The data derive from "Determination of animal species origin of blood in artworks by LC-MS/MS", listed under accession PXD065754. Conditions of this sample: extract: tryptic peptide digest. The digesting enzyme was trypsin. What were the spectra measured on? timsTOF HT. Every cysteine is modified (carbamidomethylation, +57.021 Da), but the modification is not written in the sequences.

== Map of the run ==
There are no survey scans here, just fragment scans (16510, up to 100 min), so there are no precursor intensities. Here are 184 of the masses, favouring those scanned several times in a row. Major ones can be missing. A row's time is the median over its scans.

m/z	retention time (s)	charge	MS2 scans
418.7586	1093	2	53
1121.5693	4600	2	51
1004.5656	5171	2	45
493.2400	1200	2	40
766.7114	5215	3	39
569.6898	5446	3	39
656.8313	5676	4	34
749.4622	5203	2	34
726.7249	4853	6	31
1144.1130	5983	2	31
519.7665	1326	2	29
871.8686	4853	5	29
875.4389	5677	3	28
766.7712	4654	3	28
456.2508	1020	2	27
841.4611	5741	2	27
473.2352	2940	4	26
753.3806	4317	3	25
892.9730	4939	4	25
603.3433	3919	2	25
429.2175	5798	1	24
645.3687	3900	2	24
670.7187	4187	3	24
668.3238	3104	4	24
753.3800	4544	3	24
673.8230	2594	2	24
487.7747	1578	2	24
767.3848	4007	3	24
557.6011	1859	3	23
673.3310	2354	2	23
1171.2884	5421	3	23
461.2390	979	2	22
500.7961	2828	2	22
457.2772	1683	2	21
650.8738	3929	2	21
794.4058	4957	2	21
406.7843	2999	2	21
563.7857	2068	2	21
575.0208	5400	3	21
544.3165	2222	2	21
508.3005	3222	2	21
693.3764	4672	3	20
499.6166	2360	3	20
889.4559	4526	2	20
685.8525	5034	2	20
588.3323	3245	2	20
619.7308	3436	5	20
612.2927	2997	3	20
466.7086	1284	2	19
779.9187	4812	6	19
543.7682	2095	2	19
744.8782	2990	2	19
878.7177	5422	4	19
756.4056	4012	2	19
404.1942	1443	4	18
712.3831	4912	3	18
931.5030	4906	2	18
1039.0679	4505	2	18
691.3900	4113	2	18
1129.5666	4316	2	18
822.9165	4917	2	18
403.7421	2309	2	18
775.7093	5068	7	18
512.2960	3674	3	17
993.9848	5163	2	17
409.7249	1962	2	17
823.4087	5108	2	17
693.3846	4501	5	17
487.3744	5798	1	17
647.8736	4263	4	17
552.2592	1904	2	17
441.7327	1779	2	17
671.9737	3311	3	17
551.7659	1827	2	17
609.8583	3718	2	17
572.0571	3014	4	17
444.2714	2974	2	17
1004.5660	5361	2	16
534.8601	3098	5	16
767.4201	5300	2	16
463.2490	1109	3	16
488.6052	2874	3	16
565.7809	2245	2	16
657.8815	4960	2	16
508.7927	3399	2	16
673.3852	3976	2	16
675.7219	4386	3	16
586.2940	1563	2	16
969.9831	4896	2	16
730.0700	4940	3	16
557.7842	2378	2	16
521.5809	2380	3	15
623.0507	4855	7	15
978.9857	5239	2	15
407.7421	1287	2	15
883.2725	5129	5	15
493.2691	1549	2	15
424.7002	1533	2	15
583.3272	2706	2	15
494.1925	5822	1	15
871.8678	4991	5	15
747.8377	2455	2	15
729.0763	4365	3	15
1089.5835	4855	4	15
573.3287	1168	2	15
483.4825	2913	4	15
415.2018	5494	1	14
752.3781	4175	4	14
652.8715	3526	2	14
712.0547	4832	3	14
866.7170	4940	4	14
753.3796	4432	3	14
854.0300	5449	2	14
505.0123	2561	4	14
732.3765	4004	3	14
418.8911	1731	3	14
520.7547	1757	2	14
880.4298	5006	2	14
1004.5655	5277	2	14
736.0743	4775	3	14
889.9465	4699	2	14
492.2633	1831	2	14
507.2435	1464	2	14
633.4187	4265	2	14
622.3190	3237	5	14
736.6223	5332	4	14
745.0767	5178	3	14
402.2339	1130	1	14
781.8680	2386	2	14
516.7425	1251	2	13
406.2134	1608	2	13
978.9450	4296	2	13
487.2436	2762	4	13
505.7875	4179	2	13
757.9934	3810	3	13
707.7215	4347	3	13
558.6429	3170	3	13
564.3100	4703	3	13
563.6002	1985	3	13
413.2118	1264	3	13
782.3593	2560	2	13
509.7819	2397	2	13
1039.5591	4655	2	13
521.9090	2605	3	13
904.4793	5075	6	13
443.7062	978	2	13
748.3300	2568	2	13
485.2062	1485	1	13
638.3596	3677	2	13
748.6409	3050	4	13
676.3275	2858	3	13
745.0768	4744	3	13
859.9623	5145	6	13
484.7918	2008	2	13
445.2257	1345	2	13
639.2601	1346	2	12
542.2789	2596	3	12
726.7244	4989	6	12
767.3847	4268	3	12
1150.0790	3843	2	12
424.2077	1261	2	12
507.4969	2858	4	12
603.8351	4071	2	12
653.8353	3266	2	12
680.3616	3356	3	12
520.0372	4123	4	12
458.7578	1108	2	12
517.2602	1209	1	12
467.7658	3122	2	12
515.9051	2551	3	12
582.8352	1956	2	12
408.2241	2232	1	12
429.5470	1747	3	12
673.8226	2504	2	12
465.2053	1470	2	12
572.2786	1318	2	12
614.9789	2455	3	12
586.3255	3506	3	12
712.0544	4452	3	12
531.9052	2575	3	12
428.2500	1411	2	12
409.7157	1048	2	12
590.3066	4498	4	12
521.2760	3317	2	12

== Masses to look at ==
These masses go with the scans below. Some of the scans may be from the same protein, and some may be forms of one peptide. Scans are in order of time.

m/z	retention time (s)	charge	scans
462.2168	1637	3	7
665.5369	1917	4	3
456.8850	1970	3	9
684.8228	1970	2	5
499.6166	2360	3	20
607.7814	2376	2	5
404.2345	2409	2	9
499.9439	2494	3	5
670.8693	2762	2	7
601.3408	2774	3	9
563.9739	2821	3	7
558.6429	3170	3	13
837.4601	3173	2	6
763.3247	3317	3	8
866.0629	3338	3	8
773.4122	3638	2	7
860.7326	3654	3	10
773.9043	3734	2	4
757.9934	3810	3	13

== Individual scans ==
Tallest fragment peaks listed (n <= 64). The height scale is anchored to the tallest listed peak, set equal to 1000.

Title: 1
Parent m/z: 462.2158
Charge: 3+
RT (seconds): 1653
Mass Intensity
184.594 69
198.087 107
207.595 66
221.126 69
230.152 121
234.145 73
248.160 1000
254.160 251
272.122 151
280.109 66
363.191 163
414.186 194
Ions assigned: b3²⁺ at 207.595, y2-H2O at 230.152, y2 at 248.160, b2 at 254.160, int GVD at 272.122, y3 at 363.191, b3 at 414.186
Candidate: RPCFSAM[Oxidation]GVDTK (prob. 90%)
Protein: Albumin (LOC106041911, A0A8B9E9I6)

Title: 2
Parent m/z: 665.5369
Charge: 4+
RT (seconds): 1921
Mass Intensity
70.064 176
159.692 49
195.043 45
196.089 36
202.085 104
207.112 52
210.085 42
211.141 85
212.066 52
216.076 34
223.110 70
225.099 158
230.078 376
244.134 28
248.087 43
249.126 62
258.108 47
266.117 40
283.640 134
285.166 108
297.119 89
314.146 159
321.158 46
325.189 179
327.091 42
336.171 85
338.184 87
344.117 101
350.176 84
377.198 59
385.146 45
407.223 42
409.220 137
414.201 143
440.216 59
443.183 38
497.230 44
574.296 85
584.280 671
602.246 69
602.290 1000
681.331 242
Ions assigned: imm(P) at 70.064, int SH at 225.099, int ND at 230.078, b4-H2O²⁺ at 249.126, int QE at 258.108, b2 at 285.166, y2-NH3 at 321.158, int PIN at 325.189, y2 at 338.184, b6²⁺ at 350.176, y3 at 409.220, int PIND at 440.216, a5 at 574.296, b5-H2O at 584.280, b5 at 602.290, b6-H2O at 681.331
Candidate: RQETSPINDNVSHCCSDSYAYR (prob. 90%)
Protein: Albumin (LOC106041911, A0A8B9E9I6)

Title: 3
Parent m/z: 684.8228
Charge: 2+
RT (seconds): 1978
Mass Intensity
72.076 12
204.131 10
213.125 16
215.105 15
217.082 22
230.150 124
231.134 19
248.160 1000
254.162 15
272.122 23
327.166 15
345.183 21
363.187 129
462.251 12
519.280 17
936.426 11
Relative to scan 1, the neutral mass is about 15.99 Da lighter. Shared peaks include that scan's b2, y2 and y3.
Ions assigned: int DT at 217.082, y2-H2O at 230.150, y2-NH3 at 231.134, y2 at 248.160, b2 at 254.162, int GVD at 272.122, y3-H2O at 345.183, y3 at 363.187, y4 at 462.251, y5 at 519.280
Candidate: RPCFSAMGVDTK (prob. 90%)
Protein: Albumin (LOC106041911, A0A8B9E9I6)

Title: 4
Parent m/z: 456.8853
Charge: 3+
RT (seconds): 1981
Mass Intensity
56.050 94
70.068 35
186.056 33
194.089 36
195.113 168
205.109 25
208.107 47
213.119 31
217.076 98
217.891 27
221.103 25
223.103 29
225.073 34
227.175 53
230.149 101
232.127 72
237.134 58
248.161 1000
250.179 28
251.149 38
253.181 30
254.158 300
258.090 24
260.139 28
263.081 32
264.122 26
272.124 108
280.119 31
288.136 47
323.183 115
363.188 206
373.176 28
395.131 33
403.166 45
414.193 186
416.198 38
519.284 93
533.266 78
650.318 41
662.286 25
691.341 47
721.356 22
The same neutral mass as scan 3, in a different charge state and at about the same time. Recurring here: scan 3's b2, y2 and y3.
Ions assigned: y2-H2O at 230.149, b2-NH3 at 237.134, y2 at 248.161, b2 at 254.158, int PC at 258.090, y5²⁺ at 260.139, int GVD at 272.124, int MGV at 288.136, y3 at 363.188, int MGVD at 403.166, b3 at 414.193, y6 at 650.318, y7 at 721.356
Candidate: RPCFSAMGVDTK (prob. 99%)
Protein: Albumin (LOC106041911, A0A8B9E9I6)

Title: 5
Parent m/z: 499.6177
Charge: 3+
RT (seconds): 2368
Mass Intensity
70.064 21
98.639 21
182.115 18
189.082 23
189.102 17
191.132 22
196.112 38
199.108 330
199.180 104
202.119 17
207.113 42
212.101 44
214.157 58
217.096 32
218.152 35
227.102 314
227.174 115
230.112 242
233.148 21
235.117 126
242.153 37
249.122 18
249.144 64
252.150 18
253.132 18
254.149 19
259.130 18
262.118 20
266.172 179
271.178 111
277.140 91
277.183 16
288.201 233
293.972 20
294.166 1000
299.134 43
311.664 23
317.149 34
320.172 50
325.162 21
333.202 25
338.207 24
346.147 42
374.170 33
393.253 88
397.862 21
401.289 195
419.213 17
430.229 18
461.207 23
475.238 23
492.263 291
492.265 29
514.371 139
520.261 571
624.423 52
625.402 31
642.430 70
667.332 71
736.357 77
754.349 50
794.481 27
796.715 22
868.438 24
Ions assigned: imm(P) at 70.064, b3²⁺ at 196.112, int PE-CO at 199.108, int LI-CO at 199.180, int TQ-CO at 202.119, int TQ-H2O at 212.101, int PE at 227.102, int LI at 227.174, int TQ at 230.112, int HP at 235.117, a2 at 266.172, y2-NH3 at 271.178, b2-NH3 at 277.140, y2 at 288.201, b2 at 294.166, b5-H2O²⁺ at 325.162, int PEF at 374.170, y3 at 401.289, int STQL at 430.229, a4 at 492.265, y4 at 514.371, b4 at 520.261, y5-NH3 at 625.402, y5 at 642.430, b5 at 667.332, b6-H2O at 736.357, b6 at 754.349
Candidate: RHPEFSTQLILR (prob. 99%)
Protein: Albumin (LOC106041911, A0A8B9E9I6)

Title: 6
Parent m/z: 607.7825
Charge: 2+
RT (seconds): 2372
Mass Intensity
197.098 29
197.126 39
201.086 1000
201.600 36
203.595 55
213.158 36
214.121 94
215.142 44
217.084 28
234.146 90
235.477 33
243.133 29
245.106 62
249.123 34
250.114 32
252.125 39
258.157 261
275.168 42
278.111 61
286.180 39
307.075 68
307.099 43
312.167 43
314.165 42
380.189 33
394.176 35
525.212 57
Ions assigned: b2 at 201.086, int LV at 213.158, y2 at 234.146, int EL at 243.133, int NY at 278.111, a3 at 286.180, b3 at 314.165, y3 at 394.176, y4 at 525.212
Candidate: AELVNYMCSK (prob. 99%)
Protein: Albumin (LOC106041911, A0A8B9E9I6)

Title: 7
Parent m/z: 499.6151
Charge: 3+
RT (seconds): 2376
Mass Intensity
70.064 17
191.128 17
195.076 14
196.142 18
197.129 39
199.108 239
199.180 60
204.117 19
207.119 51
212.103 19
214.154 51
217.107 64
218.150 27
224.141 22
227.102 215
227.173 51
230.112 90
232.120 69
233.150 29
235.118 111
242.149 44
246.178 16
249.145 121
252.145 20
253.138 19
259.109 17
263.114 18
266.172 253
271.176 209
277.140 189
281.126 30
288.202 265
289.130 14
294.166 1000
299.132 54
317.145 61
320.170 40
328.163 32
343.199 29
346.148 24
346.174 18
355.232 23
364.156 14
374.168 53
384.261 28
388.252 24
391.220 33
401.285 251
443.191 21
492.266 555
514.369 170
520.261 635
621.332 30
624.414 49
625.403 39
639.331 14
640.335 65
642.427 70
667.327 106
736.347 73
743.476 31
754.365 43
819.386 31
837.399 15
Same precursor as scan 5 and at about the same time. Recurring here: scan 5's b2, b4, b5, b6, y2, y3, y4 and y5.
Ions assigned: imm(P) at 70.064, int PE-CO at 199.108, int LI-CO at 199.180, int TQ-H2O at 212.103, int QL-CO at 214.154, int PE at 227.102, int LI at 227.173, int TQ at 230.112, int HP at 235.118, int QL at 242.149, a2 at 266.172, y2-NH3 at 271.176, b2-NH3 at 277.140, y2 at 288.202, b2 at 294.166, int STQ-H2O at 299.132, int STQ at 317.145, int TQL at 343.199, int QLI at 355.232, int PEF at 374.168, y3-NH3 at 384.261, b3 at 391.220, y3 at 401.285, a4 at 492.266, y4 at 514.369, b4 at 520.261, y5-NH3 at 625.403, a5 at 639.331, y5 at 642.427, b5 at 667.327, b6-H2O at 736.347, y6 at 743.476, b6 at 754.365, b7-H2O at 837.399
Candidate: RHPEFSTQLILR (prob. 99%)
Protein: Albumin (LOC106041911, A0A8B9E9I6)

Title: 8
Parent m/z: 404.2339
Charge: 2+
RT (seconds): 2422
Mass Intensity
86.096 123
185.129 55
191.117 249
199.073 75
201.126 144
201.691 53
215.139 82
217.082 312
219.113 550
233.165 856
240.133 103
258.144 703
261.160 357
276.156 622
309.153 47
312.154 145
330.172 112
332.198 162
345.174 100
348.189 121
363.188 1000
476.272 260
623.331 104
Ions assigned: imm(L/I) at 86.096, b2 at 185.129, y2-H2O at 258.144, y2 at 276.156, b3 at 332.198, y3-H2O at 345.174, y3 at 363.188, y4 at 476.272
Candidate: LAFLSQ[Deamidated]K (prob. 75%)
Protein: Albumin (LOC106041911, A0A8B9E9I6), if the peptide is right

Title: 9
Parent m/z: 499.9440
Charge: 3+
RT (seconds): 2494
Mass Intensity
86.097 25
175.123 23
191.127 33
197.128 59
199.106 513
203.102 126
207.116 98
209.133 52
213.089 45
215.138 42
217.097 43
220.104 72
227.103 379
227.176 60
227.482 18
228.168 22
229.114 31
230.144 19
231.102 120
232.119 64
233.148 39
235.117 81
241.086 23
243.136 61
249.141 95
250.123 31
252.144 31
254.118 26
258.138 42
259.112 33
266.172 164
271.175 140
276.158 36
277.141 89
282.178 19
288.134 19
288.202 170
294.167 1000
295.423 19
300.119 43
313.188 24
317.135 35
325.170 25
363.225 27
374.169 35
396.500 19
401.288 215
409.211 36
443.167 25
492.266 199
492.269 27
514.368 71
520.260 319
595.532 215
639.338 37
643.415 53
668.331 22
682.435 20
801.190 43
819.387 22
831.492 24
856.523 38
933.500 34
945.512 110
Relative to scan 5, the neutral mass is about 0.98 Da heavier. The peaks in common include scan 5's b2, b4, y2, y3 and y4. Moved by the same mass: scan 5's y5 to 643.415.
Ions assigned: imm(L/I) at 86.097, int PE-CO at 199.106, int Q[Deamidated]L-CO at 215.138, int PE at 227.103, int LI at 227.176, int HP at 235.117, int Q[Deamidated]L at 243.136, a2 at 266.172, y2-NH3 at 271.175, b2-H2O at 276.158, b2-NH3 at 277.141, y2 at 288.202, b2 at 294.167, b5-H2O²⁺ at 325.170, a3 at 363.225, int PEF at 374.169, y3 at 401.288, a4 at 492.266, y4 at 514.368, b4 at 520.260, y5 at 643.415, y7 at 831.492
Candidate: RHPEFSTQ[Deamidated]LILR (prob. 99%)
Protein: Albumin (LOC106041911, A0A8B9E9I6)

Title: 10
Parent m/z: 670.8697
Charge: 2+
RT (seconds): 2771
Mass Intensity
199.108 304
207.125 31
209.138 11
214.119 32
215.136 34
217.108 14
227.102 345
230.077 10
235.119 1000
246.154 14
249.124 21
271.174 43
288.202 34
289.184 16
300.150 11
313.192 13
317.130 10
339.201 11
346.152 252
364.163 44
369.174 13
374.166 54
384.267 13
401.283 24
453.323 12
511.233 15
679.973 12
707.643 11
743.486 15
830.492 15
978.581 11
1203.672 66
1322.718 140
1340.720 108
Relative to scan 7, the neutral mass is about 156.10 Da lighter. Shared peaks include scan 7's y2, y3 and y6. Shifted by that mass: scan 7's b3 to 235.119 (b2 here), b4 to 364.163 (b3 here), b5 to 511.233 (b4 here).
Ions assigned: int PE-CO at 199.108, a2 at 207.125, b2-H2O at 217.108, int PE at 227.102, b2 at 235.119, y2-NH3 at 271.174, y2 at 288.202, b3-H2O at 346.152, b3 at 364.163, y3-NH3 at 384.267, y3 at 401.283, b4 at 511.233, y6 at 743.486, y10 at 1203.672
Candidate: HPEFSTQLILR (prob. 99%)
Protein: Albumin (LOC106041911, A0A8B9E9I6)

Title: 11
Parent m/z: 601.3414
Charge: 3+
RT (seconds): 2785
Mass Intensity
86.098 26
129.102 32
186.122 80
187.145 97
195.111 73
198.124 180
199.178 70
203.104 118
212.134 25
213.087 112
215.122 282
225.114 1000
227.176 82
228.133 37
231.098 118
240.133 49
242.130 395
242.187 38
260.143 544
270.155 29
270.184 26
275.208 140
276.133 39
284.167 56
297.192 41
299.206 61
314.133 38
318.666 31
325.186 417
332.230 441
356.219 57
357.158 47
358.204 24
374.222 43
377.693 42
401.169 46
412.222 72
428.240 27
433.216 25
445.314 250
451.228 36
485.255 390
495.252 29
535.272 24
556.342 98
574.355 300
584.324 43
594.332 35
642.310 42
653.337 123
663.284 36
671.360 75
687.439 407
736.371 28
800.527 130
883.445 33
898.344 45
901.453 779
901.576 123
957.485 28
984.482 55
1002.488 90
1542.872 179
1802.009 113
Ions assigned: imm(L/I) at 86.098, y1-H2O at 129.102, int GK at 186.122, int TE-CO at 203.104, int TE-H2O at 213.087, int LL at 227.176, int QV at 228.133, int TE at 231.098, b2-H2O at 242.130, b2 at 260.143, y2 at 275.208, int IGK at 299.206, int PQV at 325.186, y3 at 332.230, int LLE at 356.219, int MPQ at 357.158, b7-H2O²⁺ at 377.693, int PQVS at 412.222, y4 at 445.314, b8²⁺ at 451.228, b4 at 485.255, y5-H2O at 556.342, y5 at 574.355, b5 at 584.324, int PQVSTE at 642.310, b6-H2O at 653.337, b6 at 671.360, y6 at 687.439, y7 at 800.527, b8-H2O at 883.445, b8 at 901.453, y8 at 901.576, b9-H2O at 984.482, b9 at 1002.488, y14 at 1542.872, precursor at 1802.009
Candidate: KMPQVSTETLLEIGKK (prob. 99%)
Protein: Albumin (LOC106041911, A0A8B9E9I6)

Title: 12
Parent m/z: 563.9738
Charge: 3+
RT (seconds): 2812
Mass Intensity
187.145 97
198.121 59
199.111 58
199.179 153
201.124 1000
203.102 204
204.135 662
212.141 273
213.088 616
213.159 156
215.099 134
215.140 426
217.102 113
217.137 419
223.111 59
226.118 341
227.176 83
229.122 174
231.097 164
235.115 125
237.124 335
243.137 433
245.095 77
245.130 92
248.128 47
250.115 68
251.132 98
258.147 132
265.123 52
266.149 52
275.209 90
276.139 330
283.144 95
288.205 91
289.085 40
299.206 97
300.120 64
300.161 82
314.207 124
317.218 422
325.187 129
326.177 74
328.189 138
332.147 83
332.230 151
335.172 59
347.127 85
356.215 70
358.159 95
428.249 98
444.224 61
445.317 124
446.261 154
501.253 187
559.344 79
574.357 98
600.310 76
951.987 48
Ions assigned: y2 at 204.135, b2-CH4SO at 212.141, b4²⁺ at 251.132, b2 at 276.139, y3-H2O at 299.206, y3 at 317.218, int PQV at 325.187, int TET at 332.147, b6-H2O²⁺ at 335.172, int LLE at 356.215, y4-H2O at 428.249, y4 at 446.261, b4 at 501.253, y5 at 559.344, b5 at 600.310
Candidate: KM[Oxidation]PQVSTETLLEIGK (prob. 99%)
Protein: Albumin (LOC106041911, A0A8B9E9I6)

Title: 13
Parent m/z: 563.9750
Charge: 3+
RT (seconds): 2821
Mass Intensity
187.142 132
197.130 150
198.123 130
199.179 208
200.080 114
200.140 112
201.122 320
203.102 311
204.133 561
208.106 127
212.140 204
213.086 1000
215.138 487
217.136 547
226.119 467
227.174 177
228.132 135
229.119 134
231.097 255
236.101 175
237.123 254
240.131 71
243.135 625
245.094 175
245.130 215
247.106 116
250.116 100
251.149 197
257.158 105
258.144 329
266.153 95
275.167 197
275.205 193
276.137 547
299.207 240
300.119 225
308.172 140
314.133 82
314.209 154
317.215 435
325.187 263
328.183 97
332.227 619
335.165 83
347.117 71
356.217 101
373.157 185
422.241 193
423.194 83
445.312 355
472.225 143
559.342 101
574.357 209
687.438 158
Against scan 11, this peptide measures about 112.10 Da lighter. Recurring here: scan 11's y2, y3, y4, y5 and y6. Shifted by that mass: scan 11's b4 to 373.157 (b3 here), b5 to 472.225 (b4 here).
Ions assigned: b2 at 245.094, y2 at 275.205, y3 at 332.227, b3 at 373.157, y4 at 445.312, b4 at 472.225, y5 at 574.357, y6 at 687.438
Candidate: M[Oxidation]PQVSTETLLEIGKK (prob. 60%); MP[Oxidation]QVSTETLLEIGKK (prob. 10%)
The site of the modification is ambiguous.
Protein: Albumin (LOC106041911, A0A8B9E9I6), if the peptide is right

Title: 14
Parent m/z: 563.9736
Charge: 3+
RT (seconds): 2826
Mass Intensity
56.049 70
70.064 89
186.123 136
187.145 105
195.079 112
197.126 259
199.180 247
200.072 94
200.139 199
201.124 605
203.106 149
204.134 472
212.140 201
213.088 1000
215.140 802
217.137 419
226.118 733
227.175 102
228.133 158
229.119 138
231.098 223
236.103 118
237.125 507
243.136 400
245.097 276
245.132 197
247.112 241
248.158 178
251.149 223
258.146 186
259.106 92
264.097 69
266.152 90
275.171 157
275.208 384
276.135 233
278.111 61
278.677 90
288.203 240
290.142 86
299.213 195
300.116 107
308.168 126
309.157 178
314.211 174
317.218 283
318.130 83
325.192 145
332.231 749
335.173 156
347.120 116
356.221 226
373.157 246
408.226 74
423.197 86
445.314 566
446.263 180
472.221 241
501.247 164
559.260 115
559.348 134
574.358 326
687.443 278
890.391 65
Compared with scan 11, this peptide measures about 112.10 Da lighter. Shared peaks include scan 11's y2, y3, y4, y5 and y6. Moved by the same mass: that scan's b4 to 373.157 (b3 here), b5 to 472.221 (b4 here), b6 to 559.260 (b5 here), b9 to 890.391 (b8 here).
Ions assigned: imm(P) at 70.064, b2 at 245.097, y2 at 275.208, y5-H2O²⁺ at 278.677, b3-CH4SO at 309.157, int STE at 318.130, y3 at 332.231, int LLE at 356.221, b3 at 373.157, b4-CH4SO at 408.226, y4 at 445.314, b4 at 472.221, b5 at 559.260, y5 at 574.358, y6 at 687.443, b8 at 890.391
Candidate: M[Oxidation]PQVSTETLLEIGKK (prob. 99%)
Protein: Albumin (LOC106041911, A0A8B9E9I6)

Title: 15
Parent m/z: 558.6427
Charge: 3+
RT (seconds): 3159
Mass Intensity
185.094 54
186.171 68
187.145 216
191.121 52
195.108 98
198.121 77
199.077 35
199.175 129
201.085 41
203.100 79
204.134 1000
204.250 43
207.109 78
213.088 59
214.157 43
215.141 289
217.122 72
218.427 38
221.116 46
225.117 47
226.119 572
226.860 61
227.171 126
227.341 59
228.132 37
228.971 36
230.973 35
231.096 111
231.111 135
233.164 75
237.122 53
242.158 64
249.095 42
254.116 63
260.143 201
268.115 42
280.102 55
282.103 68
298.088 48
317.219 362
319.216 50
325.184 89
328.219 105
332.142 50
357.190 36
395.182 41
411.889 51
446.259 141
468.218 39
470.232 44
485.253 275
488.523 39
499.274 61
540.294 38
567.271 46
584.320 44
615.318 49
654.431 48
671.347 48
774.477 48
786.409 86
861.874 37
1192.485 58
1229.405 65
Compared with scan 12, this peptide measures about 15.99 Da lighter. Shared peaks include that scan's y2, y3 and y4. Shifted by that mass: that scan's b2 to 260.143, b4 to 485.253, b5 to 584.320.
Ions assigned: y2 at 204.134, b2 at 260.143, y3 at 317.219, int PQV at 325.184, int TET at 332.142, b3 at 357.190, y4 at 446.259, b4-NH3 at 468.218, b4 at 485.253, b5 at 584.320, y6-H2O at 654.431, b6 at 671.347
Candidate: KMPQVSTETLLEIGK (prob. 99%)
Protein: Albumin (LOC106041911, A0A8B9E9I6)

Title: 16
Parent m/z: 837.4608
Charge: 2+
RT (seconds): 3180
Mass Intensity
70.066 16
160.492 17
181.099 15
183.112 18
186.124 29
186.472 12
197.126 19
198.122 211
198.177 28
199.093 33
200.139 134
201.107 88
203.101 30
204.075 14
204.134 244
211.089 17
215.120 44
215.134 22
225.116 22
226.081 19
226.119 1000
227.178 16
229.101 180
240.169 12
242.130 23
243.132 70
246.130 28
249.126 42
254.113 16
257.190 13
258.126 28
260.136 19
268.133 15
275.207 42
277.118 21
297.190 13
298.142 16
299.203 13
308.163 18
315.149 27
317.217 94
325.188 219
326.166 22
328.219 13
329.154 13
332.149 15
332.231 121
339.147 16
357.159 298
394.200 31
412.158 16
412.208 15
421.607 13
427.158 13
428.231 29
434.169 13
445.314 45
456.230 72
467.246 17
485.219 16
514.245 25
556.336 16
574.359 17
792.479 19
Relative to scan 14, this peptide measures about 15.99 Da lighter. Shared peaks include that scan's y2, y3, y4 and y5. Shifted by that mass: that scan's b2 to 229.101, b3 to 357.159, b4 to 456.230.
Ions assigned: imm(P) at 70.066, a2 at 201.107, b2-H2O at 211.089, b2 at 229.101, y2 at 275.207, int PQV at 325.188, int TET at 332.149, y3 at 332.231, b3-H2O at 339.147, b3 at 357.159, a4 at 428.231, y4 at 445.314, b4 at 456.230, y5 at 574.359
Candidate: MPQVSTETLLEIGKK (prob. 99%)
Protein: Albumin (LOC106041911, A0A8B9E9I6)

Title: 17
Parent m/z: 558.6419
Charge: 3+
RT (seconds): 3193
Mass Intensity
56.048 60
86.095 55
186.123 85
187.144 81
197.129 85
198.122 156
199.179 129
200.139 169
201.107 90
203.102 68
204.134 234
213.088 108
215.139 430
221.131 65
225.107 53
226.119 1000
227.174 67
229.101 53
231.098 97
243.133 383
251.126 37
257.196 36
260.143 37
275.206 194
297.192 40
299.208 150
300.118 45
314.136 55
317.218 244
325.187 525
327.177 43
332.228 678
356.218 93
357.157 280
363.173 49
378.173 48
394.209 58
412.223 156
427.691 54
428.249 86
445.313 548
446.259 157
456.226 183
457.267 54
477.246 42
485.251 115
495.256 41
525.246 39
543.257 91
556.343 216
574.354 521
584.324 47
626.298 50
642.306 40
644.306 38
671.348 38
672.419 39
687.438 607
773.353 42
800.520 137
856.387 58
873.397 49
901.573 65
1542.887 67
The same neutral mass as scan 16, in a different charge state and at about the same time. Recurring here: that scan's b2, b3, b4, y2, y3, y4 and y5.
Ions assigned: imm(L/I) at 86.095, int GK at 186.123, int TL-CO at 187.144, int TL-H2O at 197.129, int PQ-CO at 198.122, int LL-CO at 199.179, a2 at 201.107, int TE-CO at 203.102, int TE-H2O at 213.088, int TL at 215.139, int PQ at 226.119, int LL at 227.174, b2 at 229.101, int TE at 231.098, int LE at 243.133, y2-H2O at 257.196, y2 at 275.206, int IGK at 299.208, int PQV at 325.187, y3 at 332.228, int LLE at 356.218, b3 at 357.157, int EIGK at 428.249, y4 at 445.313, b4 at 456.226, int ETLL at 457.267, b5-H2O at 525.246, b5 at 543.257, y5-H2O at 556.343, y5 at 574.354, b6-H2O at 626.298, int PQVSTE at 642.306, b6 at 644.306, y6 at 687.438, b7 at 773.353, y7 at 800.520, b8-H2O at 856.387, y8 at 901.573, y14 at 1542.887
Candidate: MPQVSTETLLEIGKK (prob. 99%)
Protein: Albumin (LOC106041911, A0A8B9E9I6)

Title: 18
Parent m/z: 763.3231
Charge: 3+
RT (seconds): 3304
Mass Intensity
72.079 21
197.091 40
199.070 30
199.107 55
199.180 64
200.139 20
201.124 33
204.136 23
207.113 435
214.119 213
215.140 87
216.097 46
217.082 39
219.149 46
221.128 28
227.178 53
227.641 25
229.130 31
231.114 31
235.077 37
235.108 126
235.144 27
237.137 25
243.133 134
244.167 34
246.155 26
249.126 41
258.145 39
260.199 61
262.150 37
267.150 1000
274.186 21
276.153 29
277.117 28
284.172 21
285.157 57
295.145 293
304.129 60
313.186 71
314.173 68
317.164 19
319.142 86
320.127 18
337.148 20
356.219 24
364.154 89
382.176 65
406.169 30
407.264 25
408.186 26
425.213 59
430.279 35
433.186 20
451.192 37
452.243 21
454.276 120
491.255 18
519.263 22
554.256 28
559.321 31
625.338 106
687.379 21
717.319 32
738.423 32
Ions assigned: imm(V) at 72.079, a2 at 207.113, b2 at 235.108, y2 at 262.150, b3 at 364.154, y3-NH3 at 408.186, y3 at 425.213, y4 at 554.256, y5 at 717.319
Candidate: SFEAGHDAFM[Oxidation]SEFVYEYSR (prob. 60%)
Protein: Albumin (LOC106041911, A0A8B9E9I6), if the peptide is right

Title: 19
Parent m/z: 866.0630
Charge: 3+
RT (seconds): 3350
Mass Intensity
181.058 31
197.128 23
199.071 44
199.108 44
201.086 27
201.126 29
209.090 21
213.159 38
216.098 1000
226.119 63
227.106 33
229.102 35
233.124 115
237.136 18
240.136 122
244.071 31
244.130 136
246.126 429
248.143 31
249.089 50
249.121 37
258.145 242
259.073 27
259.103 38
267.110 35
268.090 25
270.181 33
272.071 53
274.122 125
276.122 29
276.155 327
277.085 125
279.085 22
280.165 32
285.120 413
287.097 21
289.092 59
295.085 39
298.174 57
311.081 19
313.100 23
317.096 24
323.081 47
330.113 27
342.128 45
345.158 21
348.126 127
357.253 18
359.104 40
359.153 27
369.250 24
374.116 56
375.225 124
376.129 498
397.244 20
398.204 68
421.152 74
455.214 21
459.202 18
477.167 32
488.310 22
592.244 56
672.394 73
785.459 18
Ions assigned: b2-NH3 at 199.071, int EA at 201.086, int LV at 213.159, b2 at 216.098, int DK at 244.130, int CI-CO at 246.126, int M[Oxidation]E-CO at 249.089, y2-H2O at 258.145, int M[Oxidation]E-H2O at 259.073, int CI at 274.122, y2 at 276.155, int M[Oxidation]E at 277.085, int LPS-H2O at 280.165, int LPS at 298.174, int PED at 342.128, b3-NH3 at 359.104, y3 at 375.225, b3 at 376.129, int PSLV at 397.244, int PEDL at 455.214, int M[Oxidation]EAE at 477.167, y4 at 488.310, y6 at 672.394
Candidate: SQCIM[Oxidation]EAEFDDKPEDLPSLVEK (prob. 90%)
Protein: Albumin (LOC106041911, A0A8B9E9I6)

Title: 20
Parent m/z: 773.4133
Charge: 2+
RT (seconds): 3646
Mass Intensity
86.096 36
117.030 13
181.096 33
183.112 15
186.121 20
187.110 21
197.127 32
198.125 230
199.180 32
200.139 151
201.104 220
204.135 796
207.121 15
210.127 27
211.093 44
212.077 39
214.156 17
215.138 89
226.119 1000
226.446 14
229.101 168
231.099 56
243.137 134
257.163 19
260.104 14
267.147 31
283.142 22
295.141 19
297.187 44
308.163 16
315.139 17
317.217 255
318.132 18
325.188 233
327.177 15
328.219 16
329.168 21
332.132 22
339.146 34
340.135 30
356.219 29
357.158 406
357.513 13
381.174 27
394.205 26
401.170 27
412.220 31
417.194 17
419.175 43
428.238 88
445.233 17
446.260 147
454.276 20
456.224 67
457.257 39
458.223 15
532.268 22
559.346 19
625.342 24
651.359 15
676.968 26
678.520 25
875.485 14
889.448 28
Against scan 17, this peptide measures about 128.09 Da lighter. The peaks in common include scan 17's b2, b3 and b4. Shifted by that mass: that scan's y3 to 204.135 (y2 here), y4 to 317.217 (y3 here), y5 to 446.260 (y4 here), y6 to 559.346 (y5 here).
Ions assigned: imm(L/I) at 86.096, y2-NH3 at 187.110, int TL-H2O at 197.127, int PQ-CO at 198.125, a2 at 201.104, y2 at 204.135, b2-H2O at 211.093, int TL at 215.138, int PQ at 226.119, b2 at 229.101, int TE at 231.099, y3 at 317.217, int STE at 318.132, int PQV at 325.188, a3 at 329.168, b3-H2O at 339.146, b3-NH3 at 340.135, int LLE at 356.219, b3 at 357.158, int PQVS at 412.220, int STET at 419.175, y4 at 446.260, b4 at 456.224, y5 at 559.346
Candidate: MPQVSTETLLEIGK (prob. 99%)
Protein: Albumin (LOC106041911, A0A8B9E9I6)

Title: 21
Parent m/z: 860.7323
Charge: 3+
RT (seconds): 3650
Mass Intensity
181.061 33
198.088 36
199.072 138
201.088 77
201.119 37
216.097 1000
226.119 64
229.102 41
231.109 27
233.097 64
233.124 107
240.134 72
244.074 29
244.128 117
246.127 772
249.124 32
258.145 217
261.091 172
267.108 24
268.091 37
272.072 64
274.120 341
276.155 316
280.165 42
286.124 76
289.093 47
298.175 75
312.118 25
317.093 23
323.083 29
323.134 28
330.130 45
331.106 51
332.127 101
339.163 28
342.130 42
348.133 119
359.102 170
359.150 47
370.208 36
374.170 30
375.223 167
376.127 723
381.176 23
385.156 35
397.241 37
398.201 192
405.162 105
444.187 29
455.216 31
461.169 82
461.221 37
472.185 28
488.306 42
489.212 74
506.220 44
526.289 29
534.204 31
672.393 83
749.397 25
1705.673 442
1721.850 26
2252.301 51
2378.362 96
Against scan 19, this peptide measures about 15.99 Da lighter. Recurring here: scan 19's b2, b3, y2, y3, y4 and y6.
Ions assigned: b2-H2O at 198.088, b2-NH3 at 199.072, int EA at 201.088, b2 at 216.097, int ME-CO at 233.097, int DK at 244.128, int CI-CO at 246.127, y2-H2O at 258.145, int ME at 261.091, int CI at 274.120, y2 at 276.155, int LPS-H2O at 280.165, int LPS at 298.175, int EAE-H2O at 312.118, int EAE at 330.130, int MEA at 332.127, int PED at 342.130, a3 at 348.133, b3-NH3 at 359.102, y3 at 375.223, b3 at 376.127, int PSLV at 397.241, int CIM at 405.162, int PEDL at 455.216, int MEAE at 461.169, b4-NH3 at 472.185, y4 at 488.306, b4 at 489.212, int FDDK at 506.220, int PSLVE at 526.289, int CIME at 534.204, y6 at 672.393
Candidate: SQCIMEAEFDDKPEDLPSLVEK (prob. 90%)
Protein: Albumin (LOC106041911, A0A8B9E9I6)

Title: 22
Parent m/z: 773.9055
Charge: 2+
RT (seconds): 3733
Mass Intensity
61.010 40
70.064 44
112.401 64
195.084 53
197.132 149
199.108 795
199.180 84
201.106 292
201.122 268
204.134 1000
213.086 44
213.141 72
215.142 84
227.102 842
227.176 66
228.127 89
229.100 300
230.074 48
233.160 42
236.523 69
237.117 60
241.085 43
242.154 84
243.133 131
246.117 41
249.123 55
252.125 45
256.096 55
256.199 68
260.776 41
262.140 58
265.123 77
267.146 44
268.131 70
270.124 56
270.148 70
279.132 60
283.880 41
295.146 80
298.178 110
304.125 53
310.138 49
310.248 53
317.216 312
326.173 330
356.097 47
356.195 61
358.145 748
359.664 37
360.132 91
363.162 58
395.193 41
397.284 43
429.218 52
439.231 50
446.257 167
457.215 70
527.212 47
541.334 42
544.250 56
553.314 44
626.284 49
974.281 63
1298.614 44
Against scan 20, this peptide measures about 0.98 Da heavier. Shared peaks include scan 20's b2, y2, y3 and y4. Moved by the same mass: scan 20's b3 to 358.145, b4 to 457.215.
Ions assigned: imm(P) at 70.064, a2 at 201.106, y2 at 204.134, b2 at 229.100, y3 at 317.216, int PQ[Deamidated]V at 326.173, b3 at 358.145, a4 at 429.218, y4 at 446.257, b4 at 457.215, b5-NH3 at 527.212, y5-H2O at 541.334, b5 at 544.250
Candidate: MPQ[Deamidated]VSTETLLEIGK (prob. 99%)
Protein: Albumin (LOC106041911, A0A8B9E9I6)

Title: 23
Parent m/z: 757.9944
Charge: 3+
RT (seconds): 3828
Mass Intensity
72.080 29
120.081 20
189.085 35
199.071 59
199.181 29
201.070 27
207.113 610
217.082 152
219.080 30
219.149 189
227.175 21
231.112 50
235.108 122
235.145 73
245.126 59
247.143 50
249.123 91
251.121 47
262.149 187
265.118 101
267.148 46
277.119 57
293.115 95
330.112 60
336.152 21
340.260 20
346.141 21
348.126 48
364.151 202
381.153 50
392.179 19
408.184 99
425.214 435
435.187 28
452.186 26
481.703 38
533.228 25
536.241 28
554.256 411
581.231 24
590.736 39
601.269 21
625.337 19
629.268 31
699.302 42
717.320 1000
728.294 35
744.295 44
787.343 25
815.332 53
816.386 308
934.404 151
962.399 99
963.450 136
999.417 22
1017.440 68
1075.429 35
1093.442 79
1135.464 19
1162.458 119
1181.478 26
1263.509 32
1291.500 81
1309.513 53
Ions assigned: imm(V) at 72.080, imm(F) at 120.081, int SE-CO at 189.085, int SE-H2O at 199.071, int MS-H2O at 201.070, a2 at 207.113, int SE at 217.082, int MS at 219.080, int FV-CO at 219.149, b2 at 235.108, y2-NH3 at 245.126, int FV at 247.143, int FE-CO at 249.123, y2 at 262.149, int YE-CO at 265.118, int FE at 277.119, int YE at 293.115, a3 at 336.152, b3-H2O at 346.141, b3 at 364.151, int AGHD at 381.153, int VYE at 392.179, y3-NH3 at 408.184, y3 at 425.214, b4 at 435.187, b9²⁺ at 481.703, y4-H2O at 536.241, y4 at 554.256, b11²⁺ at 590.736, a6 at 601.269, b6 at 629.268, y5-H2O at 699.302, y5 at 717.320, b7 at 744.295, b8 at 815.332, y6 at 816.386, a9 at 934.404, b9 at 962.399, y7 at 963.450, b10-H2O at 1075.429, b10 at 1093.442, b11-H2O at 1162.458, b12-H2O at 1291.500, b12 at 1309.513
Candidate: SFEAGHDAFMSEFVYEYSR (prob. 99%)
Protein: Albumin (LOC106041911, A0A8B9E9I6)

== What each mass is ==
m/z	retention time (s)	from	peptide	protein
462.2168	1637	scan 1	RPCFSAM[Oxidation]GVDTK	Albumin (A0A8B9E9I6)
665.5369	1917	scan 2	RQETSPINDNVSHCCSDSYAYR	Albumin (A0A8B9E9I6)
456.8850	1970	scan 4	RPCFSAMGVDTK	Albumin (A0A8B9E9I6)
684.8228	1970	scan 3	RPCFSAMGVDTK	Albumin (A0A8B9E9I6)
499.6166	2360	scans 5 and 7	RHPEFSTQLILR	Albumin (A0A8B9E9I6)
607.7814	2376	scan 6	AELVNYMCSK	Albumin (A0A8B9E9I6)
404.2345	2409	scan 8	LAFLSQ[Deamidated]K (uncertain)	Albumin (A0A8B9E9I6), if the peptide is right
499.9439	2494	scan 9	RHPEFSTQ[Deamidated]LILR	Albumin (A0A8B9E9I6)
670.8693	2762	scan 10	HPEFSTQLILR	Albumin (A0A8B9E9I6)
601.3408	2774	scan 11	KMPQVSTETLLEIGKK	Albumin (A0A8B9E9I6)
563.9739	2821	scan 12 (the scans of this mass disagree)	KM[Oxidation]PQVSTETLLEIGK	Albumin (A0A8B9E9I6)
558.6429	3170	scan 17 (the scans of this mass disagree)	MPQVSTETLLEIGKK	Albumin (A0A8B9E9I6)
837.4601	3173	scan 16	MPQVSTETLLEIGKK	Albumin (A0A8B9E9I6)
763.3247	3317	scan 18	SFEAGHDAFM[Oxidation]SEFVYEYSR (uncertain)	Albumin (A0A8B9E9I6), if the peptide is right
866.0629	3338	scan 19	SQCIM[Oxidation]EAEFDDKPEDLPSLVEK	Albumin (A0A8B9E9I6)
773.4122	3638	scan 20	MPQVSTETLLEIGK	Albumin (A0A8B9E9I6)
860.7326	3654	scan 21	SQCIMEAEFDDKPEDLPSLVEK	Albumin (A0A8B9E9I6)
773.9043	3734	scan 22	MPQ[Deamidated]VSTETLLEIGK	Albumin (A0A8B9E9I6)
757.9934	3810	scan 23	SFEAGHDAFMSEFVYEYSR	Albumin (A0A8B9E9I6)

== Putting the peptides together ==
- Scans 1, 2, 3, 4, 5, 6, 7, 9, 10, 11, 12, 14, 15, 16, 17, 19, 20, 21, 22 and 23: 11 peptides of Albumin (LOC106041911, A0A8B9E9I6). These scans cover residues 286-295, 315-336, 346-376, 442-457 and 491-524 of its 615 residues. Scans 8, 13 and 18 may belong here too.